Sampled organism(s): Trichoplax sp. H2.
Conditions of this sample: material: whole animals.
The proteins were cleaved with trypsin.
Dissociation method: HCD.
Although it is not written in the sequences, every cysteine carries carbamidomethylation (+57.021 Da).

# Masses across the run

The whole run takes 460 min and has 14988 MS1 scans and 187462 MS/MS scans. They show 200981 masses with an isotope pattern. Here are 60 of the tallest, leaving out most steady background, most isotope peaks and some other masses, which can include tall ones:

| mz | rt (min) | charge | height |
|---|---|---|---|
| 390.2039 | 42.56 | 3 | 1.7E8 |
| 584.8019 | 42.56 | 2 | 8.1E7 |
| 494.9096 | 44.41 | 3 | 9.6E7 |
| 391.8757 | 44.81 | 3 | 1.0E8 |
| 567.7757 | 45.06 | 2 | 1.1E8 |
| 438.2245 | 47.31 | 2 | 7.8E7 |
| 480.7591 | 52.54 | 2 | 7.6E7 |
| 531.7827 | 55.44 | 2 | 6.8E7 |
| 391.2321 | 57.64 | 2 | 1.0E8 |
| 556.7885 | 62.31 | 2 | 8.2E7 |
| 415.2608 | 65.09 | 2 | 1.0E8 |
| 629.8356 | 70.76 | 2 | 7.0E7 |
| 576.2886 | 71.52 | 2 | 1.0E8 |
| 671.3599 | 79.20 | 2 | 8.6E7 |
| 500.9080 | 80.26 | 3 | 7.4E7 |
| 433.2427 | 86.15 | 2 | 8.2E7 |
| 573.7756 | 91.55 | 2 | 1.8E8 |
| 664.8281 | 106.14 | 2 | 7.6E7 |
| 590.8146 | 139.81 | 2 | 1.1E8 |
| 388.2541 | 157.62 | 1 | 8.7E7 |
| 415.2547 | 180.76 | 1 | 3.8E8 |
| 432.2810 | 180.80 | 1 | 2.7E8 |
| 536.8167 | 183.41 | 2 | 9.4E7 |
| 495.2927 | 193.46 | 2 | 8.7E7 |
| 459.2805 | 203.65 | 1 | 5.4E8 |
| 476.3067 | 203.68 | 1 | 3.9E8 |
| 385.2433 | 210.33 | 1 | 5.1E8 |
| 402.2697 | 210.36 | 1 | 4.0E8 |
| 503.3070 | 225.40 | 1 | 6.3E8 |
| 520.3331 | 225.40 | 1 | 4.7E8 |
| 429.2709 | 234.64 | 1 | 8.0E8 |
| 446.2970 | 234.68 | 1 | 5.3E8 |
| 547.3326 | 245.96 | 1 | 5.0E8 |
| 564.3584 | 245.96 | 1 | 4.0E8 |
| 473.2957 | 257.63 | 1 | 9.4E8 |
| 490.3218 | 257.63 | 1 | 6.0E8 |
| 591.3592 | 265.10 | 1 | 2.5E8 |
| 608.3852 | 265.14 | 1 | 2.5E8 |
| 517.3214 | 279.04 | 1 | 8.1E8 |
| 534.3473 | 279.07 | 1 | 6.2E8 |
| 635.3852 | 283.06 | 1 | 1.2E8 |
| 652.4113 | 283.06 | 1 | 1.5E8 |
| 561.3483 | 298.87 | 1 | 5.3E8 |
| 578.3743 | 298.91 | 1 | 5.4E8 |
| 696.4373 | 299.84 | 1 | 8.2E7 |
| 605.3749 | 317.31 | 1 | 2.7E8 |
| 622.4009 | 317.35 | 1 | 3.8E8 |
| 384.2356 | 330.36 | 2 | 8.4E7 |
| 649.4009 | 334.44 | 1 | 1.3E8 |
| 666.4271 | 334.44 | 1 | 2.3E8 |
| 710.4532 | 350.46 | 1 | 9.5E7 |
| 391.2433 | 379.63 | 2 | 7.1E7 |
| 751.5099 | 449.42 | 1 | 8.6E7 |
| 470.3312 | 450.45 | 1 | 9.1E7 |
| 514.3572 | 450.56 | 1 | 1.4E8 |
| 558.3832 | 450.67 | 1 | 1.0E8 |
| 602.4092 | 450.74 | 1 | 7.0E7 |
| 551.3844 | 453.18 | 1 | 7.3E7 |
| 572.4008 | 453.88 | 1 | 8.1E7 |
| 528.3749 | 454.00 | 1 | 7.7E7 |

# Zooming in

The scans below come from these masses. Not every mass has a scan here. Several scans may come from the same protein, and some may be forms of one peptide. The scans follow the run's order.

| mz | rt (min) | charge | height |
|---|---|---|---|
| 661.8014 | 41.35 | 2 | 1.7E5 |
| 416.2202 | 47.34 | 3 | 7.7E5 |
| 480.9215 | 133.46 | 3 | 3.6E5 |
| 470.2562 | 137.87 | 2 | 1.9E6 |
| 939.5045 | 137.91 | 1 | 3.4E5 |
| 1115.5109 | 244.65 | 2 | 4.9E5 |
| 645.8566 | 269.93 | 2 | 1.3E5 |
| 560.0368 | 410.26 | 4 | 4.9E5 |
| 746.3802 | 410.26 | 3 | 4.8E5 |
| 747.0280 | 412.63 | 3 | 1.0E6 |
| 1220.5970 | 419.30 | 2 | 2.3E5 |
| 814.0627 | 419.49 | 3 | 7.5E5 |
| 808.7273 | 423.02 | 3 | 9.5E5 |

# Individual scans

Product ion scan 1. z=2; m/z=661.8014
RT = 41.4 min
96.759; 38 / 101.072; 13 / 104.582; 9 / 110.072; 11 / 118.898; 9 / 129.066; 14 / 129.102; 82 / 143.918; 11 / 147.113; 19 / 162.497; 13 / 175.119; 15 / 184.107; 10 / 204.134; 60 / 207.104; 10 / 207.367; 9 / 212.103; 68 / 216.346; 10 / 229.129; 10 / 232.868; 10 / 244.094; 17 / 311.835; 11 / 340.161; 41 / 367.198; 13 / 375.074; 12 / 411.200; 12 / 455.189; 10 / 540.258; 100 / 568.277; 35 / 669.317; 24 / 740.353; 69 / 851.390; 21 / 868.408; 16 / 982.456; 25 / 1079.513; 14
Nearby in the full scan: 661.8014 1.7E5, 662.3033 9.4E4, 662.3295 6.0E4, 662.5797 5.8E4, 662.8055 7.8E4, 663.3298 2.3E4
Identified fragments:
a2: 101.072
b2: 129.066
y1-H2O: 129.102
y1: 147.113
internal PN-CO: 184.107
y2: 204.134
internal PN: 212.103
b3: 244.094
internal PNQ: 340.161
y3: 367.198
internal PNQA: 411.200
b5: 455.189
y10++: 540.258
y5: 568.277
y6: 669.317
y7: 740.353
y8-NH3: 851.390
y8: 868.408
y9: 982.456
y10: 1079.513
Rank 1: AGDPNQATSNYGK
ID confidence: confident
Alternative assignments: none found
From: IgGFc-binding protein N-terminal domain-containing protein (TRIADDRAFT_54093, B3RR32, Trichoplax adhaerens)

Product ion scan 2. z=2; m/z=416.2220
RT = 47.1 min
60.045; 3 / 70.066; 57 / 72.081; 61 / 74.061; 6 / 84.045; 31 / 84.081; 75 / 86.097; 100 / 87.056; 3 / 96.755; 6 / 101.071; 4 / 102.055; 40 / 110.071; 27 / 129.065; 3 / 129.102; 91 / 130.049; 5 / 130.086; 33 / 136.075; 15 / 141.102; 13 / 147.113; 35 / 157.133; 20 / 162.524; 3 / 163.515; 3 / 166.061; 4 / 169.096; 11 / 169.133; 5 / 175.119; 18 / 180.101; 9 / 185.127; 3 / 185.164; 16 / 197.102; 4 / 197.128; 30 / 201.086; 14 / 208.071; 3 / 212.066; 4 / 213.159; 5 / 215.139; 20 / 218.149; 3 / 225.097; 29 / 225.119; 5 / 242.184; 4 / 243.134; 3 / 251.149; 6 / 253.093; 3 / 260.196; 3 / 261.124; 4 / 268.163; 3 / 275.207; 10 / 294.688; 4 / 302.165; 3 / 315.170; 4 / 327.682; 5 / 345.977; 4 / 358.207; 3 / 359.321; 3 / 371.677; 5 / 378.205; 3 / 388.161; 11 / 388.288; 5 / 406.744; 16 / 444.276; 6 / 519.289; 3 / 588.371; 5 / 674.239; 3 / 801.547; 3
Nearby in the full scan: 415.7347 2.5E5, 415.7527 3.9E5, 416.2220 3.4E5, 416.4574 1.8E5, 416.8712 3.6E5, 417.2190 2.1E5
Identified fragments: no ion series assigned
Rank 1: unidentified

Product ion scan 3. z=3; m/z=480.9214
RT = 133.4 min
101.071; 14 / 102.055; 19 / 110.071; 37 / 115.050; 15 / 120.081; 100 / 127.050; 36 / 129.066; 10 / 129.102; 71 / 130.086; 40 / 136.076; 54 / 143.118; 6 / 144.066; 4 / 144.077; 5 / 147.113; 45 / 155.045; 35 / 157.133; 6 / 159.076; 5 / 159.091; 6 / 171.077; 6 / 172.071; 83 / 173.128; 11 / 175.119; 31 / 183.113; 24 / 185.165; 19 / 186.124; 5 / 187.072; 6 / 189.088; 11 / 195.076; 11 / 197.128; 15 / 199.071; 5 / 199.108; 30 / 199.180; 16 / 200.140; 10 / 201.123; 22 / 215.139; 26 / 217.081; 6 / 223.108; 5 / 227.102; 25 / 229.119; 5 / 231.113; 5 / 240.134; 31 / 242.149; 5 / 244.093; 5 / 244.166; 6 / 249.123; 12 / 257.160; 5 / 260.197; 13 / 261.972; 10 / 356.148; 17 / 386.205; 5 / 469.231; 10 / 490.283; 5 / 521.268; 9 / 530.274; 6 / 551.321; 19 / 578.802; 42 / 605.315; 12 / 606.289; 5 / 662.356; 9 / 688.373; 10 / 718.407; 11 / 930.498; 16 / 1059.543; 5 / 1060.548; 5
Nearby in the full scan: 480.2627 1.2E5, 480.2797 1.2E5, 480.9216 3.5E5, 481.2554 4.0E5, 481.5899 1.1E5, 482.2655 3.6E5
Identified fragments:
Imm-Q: 101.071
Imm-E: 102.055
Imm-H: 110.071
y1-H2O: 129.102
y1-NH3: 130.086
Imm-Y: 136.076
a2: 144.077
y1: 147.113
b2-NH3: 155.045
b2: 172.071
a3: 257.160
y2: 260.197
y9+++: 386.205
internal IPEE: 469.231
y8-H2O++: 521.268
y8++: 530.274
y4: 551.321
y9++: 578.802
internal PEELH: 606.289
y5: 688.373
y7: 930.498
y8: 1059.543
y8 iso1: 1060.548
Rank 1: GNIPEELHYQIK
ID confidence: confident
Alternative assignments: none found
From: Phospholipid/glycerol acyltransferase domain-containing protein (TRIADDRAFT_52645, B3RJJ2, Trichoplax adhaerens)

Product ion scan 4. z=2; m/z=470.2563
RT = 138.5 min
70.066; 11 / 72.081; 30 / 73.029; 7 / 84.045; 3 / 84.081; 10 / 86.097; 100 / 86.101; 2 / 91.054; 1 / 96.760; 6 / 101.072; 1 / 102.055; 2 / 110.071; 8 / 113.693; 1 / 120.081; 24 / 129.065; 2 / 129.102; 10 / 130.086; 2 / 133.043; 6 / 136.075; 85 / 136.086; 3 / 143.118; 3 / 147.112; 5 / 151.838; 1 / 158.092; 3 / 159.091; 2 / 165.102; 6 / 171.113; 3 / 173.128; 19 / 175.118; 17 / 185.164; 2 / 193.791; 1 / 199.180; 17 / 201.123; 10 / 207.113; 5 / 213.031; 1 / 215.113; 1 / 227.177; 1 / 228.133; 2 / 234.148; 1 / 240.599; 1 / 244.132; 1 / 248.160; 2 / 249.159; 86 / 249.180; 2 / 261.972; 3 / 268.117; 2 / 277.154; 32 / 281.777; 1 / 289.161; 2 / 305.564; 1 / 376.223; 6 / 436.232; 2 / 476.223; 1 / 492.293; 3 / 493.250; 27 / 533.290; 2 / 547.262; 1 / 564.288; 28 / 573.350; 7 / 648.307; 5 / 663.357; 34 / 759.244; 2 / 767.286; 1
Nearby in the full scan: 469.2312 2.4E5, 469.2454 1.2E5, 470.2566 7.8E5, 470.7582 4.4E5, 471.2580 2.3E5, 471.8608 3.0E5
Identified fragments:
Imm-V: 72.081
Imm-L/I: 86.097
internal AG-CO: 101.072
Imm-F: 120.081
internal AG: 129.065
Imm-Y: 136.075
internal VA-CO: 143.118
y1-NH3: 158.092
internal VA: 171.113
y1: 175.118
y2-NH3: 215.113
internal VAG: 228.133
a2: 249.159
b2: 277.154
y3: 289.161
b3: 376.223
y4: 436.232
y5-NH3: 476.223
y5: 493.250
y6-NH3: 547.262
y6: 564.288
y7: 663.357
Rank 1: YIVAGFGGR
ID confidence: confident
Alternative assignments: none found
From: IgGFc-binding protein N-terminal domain-containing protein (TRIADDRAFT_54093, B3RR32, Trichoplax adhaerens)

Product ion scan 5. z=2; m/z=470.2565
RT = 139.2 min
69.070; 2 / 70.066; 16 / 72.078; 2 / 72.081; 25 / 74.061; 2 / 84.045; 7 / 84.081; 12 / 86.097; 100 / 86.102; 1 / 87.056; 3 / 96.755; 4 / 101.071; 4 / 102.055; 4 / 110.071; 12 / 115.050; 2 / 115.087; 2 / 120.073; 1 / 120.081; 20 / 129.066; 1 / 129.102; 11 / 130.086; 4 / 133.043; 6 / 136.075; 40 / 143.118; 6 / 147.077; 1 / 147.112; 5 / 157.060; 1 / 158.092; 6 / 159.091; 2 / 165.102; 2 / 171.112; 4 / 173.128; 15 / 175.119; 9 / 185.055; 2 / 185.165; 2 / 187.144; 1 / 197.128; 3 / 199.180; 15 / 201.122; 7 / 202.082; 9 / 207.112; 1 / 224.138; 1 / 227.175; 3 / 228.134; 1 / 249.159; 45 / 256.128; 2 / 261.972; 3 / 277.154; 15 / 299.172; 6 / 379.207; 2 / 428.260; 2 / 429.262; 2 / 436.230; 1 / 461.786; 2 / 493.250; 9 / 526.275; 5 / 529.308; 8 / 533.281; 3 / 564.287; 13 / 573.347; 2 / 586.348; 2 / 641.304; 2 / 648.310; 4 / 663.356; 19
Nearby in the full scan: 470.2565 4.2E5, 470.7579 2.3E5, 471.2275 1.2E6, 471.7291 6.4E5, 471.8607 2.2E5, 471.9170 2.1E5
The same precursor as scan 4. Recurring here: that scan's b2, y1, y4, y5, y6 and y7.
Identified fragments:
Imm-V: 72.081
Imm-L/I: 86.097
internal GG-CO: 87.056
internal AG-CO: 101.071
internal GG: 115.050
Imm-F: 120.081
internal AG: 129.066
Imm-Y: 136.075
internal VA-CO: 143.118
y1-NH3: 158.092
internal VA: 171.112
y1: 175.119
internal VAG: 228.134
a2: 249.159
b2: 277.154
y4: 436.230
y5: 493.250
y6: 564.287
y7: 663.356
Rank 1: YIVAGFGGR
ID confidence: confident
Alternative assignments: none found
From: IgGFc-binding protein N-terminal domain-containing protein (TRIADDRAFT_54093, B3RR32, Trichoplax adhaerens)

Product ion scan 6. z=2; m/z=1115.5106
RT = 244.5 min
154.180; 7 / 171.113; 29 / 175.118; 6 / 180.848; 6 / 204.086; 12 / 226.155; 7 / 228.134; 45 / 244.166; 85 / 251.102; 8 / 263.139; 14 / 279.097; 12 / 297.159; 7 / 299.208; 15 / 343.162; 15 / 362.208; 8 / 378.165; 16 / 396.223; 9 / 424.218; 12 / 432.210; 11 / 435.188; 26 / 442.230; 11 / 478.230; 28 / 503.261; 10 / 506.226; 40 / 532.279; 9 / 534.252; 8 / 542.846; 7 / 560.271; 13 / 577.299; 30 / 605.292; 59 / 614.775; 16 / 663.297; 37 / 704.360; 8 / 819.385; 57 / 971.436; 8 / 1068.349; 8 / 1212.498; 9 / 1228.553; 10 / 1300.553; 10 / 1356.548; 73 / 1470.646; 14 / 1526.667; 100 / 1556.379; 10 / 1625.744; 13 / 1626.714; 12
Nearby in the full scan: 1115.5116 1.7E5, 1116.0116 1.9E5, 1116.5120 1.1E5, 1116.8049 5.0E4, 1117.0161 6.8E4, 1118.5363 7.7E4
Identified fragments: no ion series assigned
Rank 1: no reliable match

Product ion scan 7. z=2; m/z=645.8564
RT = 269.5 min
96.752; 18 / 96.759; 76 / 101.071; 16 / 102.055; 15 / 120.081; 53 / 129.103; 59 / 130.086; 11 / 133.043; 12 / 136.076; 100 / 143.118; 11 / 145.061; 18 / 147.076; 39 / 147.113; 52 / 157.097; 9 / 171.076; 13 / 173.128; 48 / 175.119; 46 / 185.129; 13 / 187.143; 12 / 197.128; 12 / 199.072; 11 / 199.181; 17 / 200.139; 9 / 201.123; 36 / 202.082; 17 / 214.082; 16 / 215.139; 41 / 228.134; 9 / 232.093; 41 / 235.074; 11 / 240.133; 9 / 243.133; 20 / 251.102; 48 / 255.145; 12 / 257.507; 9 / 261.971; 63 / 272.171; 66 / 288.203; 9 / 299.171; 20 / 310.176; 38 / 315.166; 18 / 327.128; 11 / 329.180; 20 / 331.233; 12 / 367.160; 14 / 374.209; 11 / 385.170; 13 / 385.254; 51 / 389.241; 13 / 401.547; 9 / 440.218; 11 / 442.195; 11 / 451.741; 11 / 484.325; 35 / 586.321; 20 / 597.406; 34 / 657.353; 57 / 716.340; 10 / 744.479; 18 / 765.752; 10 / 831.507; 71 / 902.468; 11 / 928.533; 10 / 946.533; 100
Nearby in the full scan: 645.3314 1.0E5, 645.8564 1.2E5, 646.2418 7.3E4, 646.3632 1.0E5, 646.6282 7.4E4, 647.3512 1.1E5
Identified fragments:
Imm-F: 120.081
b2: 145.061
y1: 175.119
b3-H2O: 214.082
b3: 232.093
y2-NH3: 255.145
y2: 272.171
y3: 385.254
b5-H2O: 442.195
y4: 484.325
y5: 597.406
y6: 744.479
y7: 831.507
y8-H2O: 928.533
y8: 946.533
Rank 1: SGSIDSFLVLPR
ID confidence: confident
Alternative assignments: none found
From: IgGFc-binding protein N-terminal domain-containing protein (TRIADDRAFT_54093, B3RR32, Trichoplax adhaerens)

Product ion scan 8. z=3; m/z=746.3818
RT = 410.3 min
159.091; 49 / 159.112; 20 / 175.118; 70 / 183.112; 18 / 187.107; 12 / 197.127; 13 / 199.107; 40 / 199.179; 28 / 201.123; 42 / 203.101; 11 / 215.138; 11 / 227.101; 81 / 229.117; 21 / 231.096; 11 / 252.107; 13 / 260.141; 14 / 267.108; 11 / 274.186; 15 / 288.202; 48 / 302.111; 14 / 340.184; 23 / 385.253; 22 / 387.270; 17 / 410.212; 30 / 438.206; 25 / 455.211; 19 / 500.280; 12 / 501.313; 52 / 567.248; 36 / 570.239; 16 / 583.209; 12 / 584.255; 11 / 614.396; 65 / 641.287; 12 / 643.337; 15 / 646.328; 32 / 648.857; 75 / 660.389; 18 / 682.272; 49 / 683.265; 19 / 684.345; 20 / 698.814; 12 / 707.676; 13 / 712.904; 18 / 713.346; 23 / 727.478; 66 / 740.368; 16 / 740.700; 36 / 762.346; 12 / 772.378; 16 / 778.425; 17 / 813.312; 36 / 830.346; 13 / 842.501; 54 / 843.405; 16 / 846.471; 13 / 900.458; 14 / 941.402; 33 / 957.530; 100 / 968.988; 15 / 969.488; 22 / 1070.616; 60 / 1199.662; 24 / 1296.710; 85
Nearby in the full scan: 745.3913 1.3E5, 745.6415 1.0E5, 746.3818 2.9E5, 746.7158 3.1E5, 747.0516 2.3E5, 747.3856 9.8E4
Identified fragments:
a2: 159.112
y1: 175.118
b2: 187.107
internal PE-CO: 199.107
internal ID-CO: 201.123
internal PE: 227.101
internal ID: 229.117
internal NH: 252.107
internal MK: 260.141
internal HE: 267.108
y2: 274.186
internal PEI: 340.184
y3: 387.270
a4: 410.212
b4: 438.206
internal PEID: 455.211
y4: 501.313
b5: 567.248
internal PEIDD: 570.239
b10++: 584.255
y5: 614.396
y16+++: 646.328
y11++: 648.857
b6: 682.272
y17+++: 684.345
y12++: 712.904
y6: 727.478
p-H2O+++: 740.368
p-NH3+++: 740.700
y13++: 778.425
b7: 813.312
y7: 842.501
y15++: 900.458
b8: 941.402
y8: 957.530
y16++: 968.988
y16++ iso1: 969.488
y9: 1070.616
y10: 1199.662
y11: 1296.710
Rank 1: VSNHEDMKPEIDDLLNLVR
ID confidence: confident
Alternative assignments: none found
From: 26S proteasome non-ATPase regulatory subunit 2 (TRIADDRAFT_36957, B3RL38, Trichoplax adhaerens)

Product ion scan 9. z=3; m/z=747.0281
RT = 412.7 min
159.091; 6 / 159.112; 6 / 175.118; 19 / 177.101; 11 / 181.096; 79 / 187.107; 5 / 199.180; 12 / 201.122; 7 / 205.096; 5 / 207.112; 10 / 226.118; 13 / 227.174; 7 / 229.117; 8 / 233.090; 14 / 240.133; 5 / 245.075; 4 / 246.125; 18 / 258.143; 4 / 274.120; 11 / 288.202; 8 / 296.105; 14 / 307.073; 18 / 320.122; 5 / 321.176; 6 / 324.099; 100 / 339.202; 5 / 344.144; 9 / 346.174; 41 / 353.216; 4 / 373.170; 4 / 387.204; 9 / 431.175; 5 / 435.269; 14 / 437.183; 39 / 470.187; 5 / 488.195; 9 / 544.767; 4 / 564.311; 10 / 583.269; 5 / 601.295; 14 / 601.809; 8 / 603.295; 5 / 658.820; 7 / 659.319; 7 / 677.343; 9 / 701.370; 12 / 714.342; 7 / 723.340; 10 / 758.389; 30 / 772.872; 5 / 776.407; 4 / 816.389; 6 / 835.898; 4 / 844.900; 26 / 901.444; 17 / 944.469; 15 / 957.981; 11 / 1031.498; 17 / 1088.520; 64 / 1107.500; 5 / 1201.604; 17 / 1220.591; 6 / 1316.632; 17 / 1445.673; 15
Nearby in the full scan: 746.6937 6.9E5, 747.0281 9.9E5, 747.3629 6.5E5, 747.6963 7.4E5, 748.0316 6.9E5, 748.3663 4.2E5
Identified fragments:
Imm-W: 159.091
internal SV-CO: 159.112
y1: 175.118
internal SV: 187.107
internal LL-CO: 199.180
internal VE-CO: 201.122
internal LL: 227.174
internal VE: 229.117
internal LGS-H2O: 240.133
internal ED: 245.075
internal CL-CO: 246.125
internal LGS: 258.143
internal CL: 274.120
y2: 288.202
a2: 296.105
b2: 324.099
internal VED: 344.144
internal GSVE: 373.170
internal CLL: 387.204
internal SVED: 431.175
y3: 435.269
b3: 437.183
y9++: 544.767
y4: 564.311
y16+++: 601.295
y11++: 658.820
y11++ iso1: 659.319
y5: 701.370
y12++: 723.340
y6: 758.389
y13++: 772.872
y14++: 816.389
y15-H2O++: 835.898
y15++: 844.900
y16++: 901.444
y7: 944.469
y17++: 957.981
y8: 1031.498
y9: 1088.520
y10: 1201.604
y11: 1316.632
y12: 1445.673
Rank 1: YCLLGSVEDIGSWGHEFIR with an M+1 precursor
ID confidence: confident
Alternative assignments: none found
From: 26S proteasome non-ATPase regulatory subunit 2 (TRIADDRAFT_36957, B3RL38, Trichoplax adhaerens)

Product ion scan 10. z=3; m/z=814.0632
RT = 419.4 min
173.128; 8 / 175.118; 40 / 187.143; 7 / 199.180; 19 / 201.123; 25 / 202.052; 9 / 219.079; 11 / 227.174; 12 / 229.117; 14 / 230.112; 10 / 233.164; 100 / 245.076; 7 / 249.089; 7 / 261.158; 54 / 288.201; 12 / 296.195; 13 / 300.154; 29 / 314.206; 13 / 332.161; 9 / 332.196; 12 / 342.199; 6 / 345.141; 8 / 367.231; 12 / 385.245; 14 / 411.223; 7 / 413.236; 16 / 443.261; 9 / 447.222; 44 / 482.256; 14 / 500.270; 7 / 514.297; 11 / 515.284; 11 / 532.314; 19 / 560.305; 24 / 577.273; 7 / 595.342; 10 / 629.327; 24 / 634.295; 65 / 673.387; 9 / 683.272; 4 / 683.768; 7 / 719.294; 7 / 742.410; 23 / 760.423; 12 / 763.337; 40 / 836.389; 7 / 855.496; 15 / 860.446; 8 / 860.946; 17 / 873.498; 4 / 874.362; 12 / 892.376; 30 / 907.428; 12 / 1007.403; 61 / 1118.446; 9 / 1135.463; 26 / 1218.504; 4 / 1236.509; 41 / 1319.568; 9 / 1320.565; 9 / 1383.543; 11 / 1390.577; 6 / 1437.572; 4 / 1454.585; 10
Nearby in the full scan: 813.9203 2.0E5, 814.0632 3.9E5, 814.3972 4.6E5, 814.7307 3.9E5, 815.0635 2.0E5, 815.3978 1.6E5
Identified fragments:
internal IS-CO: 173.128
y1: 175.118
internal II-CO: 199.180
internal IS: 201.123
internal AM[Oxidation]: 219.079
internal II: 227.174
internal DI: 229.117
internal TQ: 230.112
a2: 233.164
internal DE: 245.076
internal M[Oxidation]T: 249.089
b2: 261.158
y2: 288.201
internal IIS-H2O: 296.195
internal LAD: 300.154
internal IIS: 314.206
internal LAM[Oxidation]: 332.161
b3: 332.196
internal DII: 342.199
internal TQD: 345.141
internal SILA: 385.245
internal LADI: 413.236
b4: 447.222
a5: 532.314
b5: 560.305
y4: 577.273
y5: 634.295
b6: 673.387
y11-H2O++: 683.272
y11-NH3++: 683.768
b7-H2O: 742.410
b7: 760.423
y6: 763.337
b8-H2O: 855.496
b8: 873.498
y7-H2O: 874.362
y7: 892.376
y8: 1007.403
y9: 1135.463
y10-H2O: 1218.504
y10: 1236.509
y11: 1383.543
y12-CH4SO: 1390.577
y12: 1454.585
Rank 1: FLADIISILAM[Oxidation]TQDEEGECLR
ID confidence: confident
Alternative assignments: none found
From: 26S proteasome non-ATPase regulatory subunit 2 (TRIADDRAFT_36957, B3RL38, Trichoplax adhaerens)

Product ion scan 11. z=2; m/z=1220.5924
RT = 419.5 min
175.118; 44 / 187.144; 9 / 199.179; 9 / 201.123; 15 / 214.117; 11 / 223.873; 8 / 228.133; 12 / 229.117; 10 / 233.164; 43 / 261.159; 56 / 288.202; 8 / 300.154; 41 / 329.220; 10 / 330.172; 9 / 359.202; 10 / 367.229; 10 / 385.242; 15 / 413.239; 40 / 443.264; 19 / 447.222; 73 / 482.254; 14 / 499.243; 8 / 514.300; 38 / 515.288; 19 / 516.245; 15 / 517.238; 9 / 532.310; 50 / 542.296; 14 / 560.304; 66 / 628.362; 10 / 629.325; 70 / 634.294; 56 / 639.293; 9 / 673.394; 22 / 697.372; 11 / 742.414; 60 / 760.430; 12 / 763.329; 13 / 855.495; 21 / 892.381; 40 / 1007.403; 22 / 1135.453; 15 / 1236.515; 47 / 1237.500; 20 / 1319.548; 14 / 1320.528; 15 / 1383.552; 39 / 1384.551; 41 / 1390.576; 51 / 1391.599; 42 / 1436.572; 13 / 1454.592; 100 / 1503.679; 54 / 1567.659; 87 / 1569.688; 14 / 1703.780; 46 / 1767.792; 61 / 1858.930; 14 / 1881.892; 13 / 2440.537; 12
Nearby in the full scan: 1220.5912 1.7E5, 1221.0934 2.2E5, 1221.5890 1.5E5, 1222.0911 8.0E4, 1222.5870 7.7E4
Same neutral mass as scan 10, in a different charge state and at about the same time. Recurring here: that scan's y5, y6, y7, y8, y9, y10, y11 and y12.
Identified fragments:
y1: 175.118
internal IS: 201.123
internal DI: 229.117
a2: 233.164
b2: 261.159
y2: 288.202
internal LAD: 300.154
internal SILA: 385.242
internal LADI: 413.239
b4: 447.222
a5: 532.310
b5-H2O: 542.296
b5: 560.304
y5: 634.294
b6: 673.394
b7-H2O: 742.414
b7: 760.430
y6: 763.329
b8-H2O: 855.495
y7: 892.381
y8: 1007.403
y9: 1135.453
y10: 1236.515
y11-CH4SO: 1319.548
y11: 1383.552
y11 iso1: 1384.551
y12-H2O: 1436.572
y12: 1454.592
y13-CH4SO: 1503.679
y13: 1567.659
y15-CH4SO: 1703.780
y15: 1767.792
Rank 1: FLADIISILAM[Oxidation]TQDEEGECLR
ID confidence: confident
Alternative assignments: none found
From: 26S proteasome non-ATPase regulatory subunit 2 (TRIADDRAFT_36957, B3RL38, Trichoplax adhaerens)

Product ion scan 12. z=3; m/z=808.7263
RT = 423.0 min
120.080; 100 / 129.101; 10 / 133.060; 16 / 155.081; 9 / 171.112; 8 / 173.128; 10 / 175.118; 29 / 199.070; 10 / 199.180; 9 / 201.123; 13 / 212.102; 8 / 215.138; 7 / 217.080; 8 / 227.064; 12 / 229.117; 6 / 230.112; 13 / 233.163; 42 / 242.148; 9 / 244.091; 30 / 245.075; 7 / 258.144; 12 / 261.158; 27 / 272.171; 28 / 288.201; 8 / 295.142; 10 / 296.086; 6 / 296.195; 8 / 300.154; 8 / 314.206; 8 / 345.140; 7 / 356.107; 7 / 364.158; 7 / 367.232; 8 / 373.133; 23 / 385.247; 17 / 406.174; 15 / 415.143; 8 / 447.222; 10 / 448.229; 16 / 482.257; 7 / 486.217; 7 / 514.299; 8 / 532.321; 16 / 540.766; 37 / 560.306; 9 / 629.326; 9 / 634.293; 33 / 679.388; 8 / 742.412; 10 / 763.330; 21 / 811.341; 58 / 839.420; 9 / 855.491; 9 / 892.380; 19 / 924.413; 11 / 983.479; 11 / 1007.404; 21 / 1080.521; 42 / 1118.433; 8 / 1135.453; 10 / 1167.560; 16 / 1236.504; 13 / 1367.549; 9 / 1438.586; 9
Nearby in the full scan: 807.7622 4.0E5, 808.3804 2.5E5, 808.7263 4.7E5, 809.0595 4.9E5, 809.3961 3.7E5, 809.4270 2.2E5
Compared with scan 10, the neutral mass is about 16.01 Da lighter. Shared peaks include that scan's y1, y2, y5, y6, y7, y8, y9 and y10. Shifted by that mass: scan 10's y11 to 1367.549, y12 to 1438.586.
Identified fragments:
Imm-F: 120.080
internal IS-CO: 173.128
y1: 175.118
internal IS: 201.123
internal TQ-H2O: 212.102
internal DE-CO: 217.080
internal DE-H2O: 227.064
internal DI: 229.117
internal TQ: 230.112
a2: 233.163
internal QD: 244.091
internal DE: 245.075
b2: 261.158
y2: 288.201
internal IIS-H2O: 296.195
internal LAD: 300.154
internal IIS: 314.206
internal TQD: 345.140
internal QDE: 373.133
b4: 447.222
y3: 448.229
b5: 560.306
y5: 634.293
b7-H2O: 742.412
y6: 763.330
b8-H2O: 855.491
y7: 892.380
y8: 1007.404
y9-NH3: 1118.433
y9: 1135.453
y10: 1236.504
y11: 1367.549
y12: 1438.586
Rank 1: FLADIISILAMTQDEEGECLR
ID confidence: fairly confident
Alternative assignments: none found
From: 26S proteasome non-ATPase regulatory subunit 2 (TRIADDRAFT_36957, B3RL38, Trichoplax adhaerens)

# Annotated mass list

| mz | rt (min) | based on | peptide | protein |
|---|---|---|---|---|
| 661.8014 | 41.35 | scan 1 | AGDPNQATSNYGK | IgGFc-binding protein N-terminal domain-containing protein (B3RR32) |
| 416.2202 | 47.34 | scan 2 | unknown | - |
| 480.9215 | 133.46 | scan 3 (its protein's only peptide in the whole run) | GNIPEELHYQIK | Phospholipid/glycerol acyltransferase domain-containing protein (B3RJJ2) (rests on one peptide) |
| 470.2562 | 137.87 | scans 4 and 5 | YIVAGFGGR | IgGFc-binding protein N-terminal domain-containing protein (B3RR32) |
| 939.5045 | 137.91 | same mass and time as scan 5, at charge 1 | YIVAGFGGR | IgGFc-binding protein N-terminal domain-containing protein (B3RR32) |
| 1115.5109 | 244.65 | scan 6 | unknown | - |
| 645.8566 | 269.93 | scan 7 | SGSIDSFLVLPR | IgGFc-binding protein N-terminal domain-containing protein (B3RR32) |
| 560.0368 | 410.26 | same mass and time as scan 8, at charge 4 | VSNHEDMKPEIDDLLNLVR | 26S proteasome non-ATPase regulatory subunit 2 (B3RL38) |
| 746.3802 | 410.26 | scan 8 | VSNHEDMKPEIDDLLNLVR | 26S proteasome non-ATPase regulatory subunit 2 (B3RL38) |
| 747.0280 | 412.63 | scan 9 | YCLLGSVEDIGSWGHEFIR with an M+1 precursor | 26S proteasome non-ATPase regulatory subunit 2 (B3RL38) |
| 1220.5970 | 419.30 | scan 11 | FLADIISILAM[Oxidation]TQDEEGECLR | 26S proteasome non-ATPase regulatory subunit 2 (B3RL38) |
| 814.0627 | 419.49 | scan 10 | FLADIISILAM[Oxidation]TQDEEGECLR | 26S proteasome non-ATPase regulatory subunit 2 (B3RL38) |
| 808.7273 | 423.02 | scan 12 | FLADIISILAMTQDEEGECLR | 26S proteasome non-ATPase regulatory subunit 2 (B3RL38) |

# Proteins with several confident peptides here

- Scans 1, 4, 5 and 7: 3 peptides of IgGFc-binding protein N-terminal domain-containing protein (TRIADDRAFT_54093, B3RR32, Trichoplax adhaerens). These scans cover residues 30-42, 129-140 and 257-265 of its 679 residues.
- Scans 8, 9, 10, 11 and 12: 3 peptides of 26S proteasome non-ATPase regulatory subunit 2 (TRIADDRAFT_36957, B3RL38, Trichoplax adhaerens). These scans cover residues 64-103 and 117-135 of its 852 residues.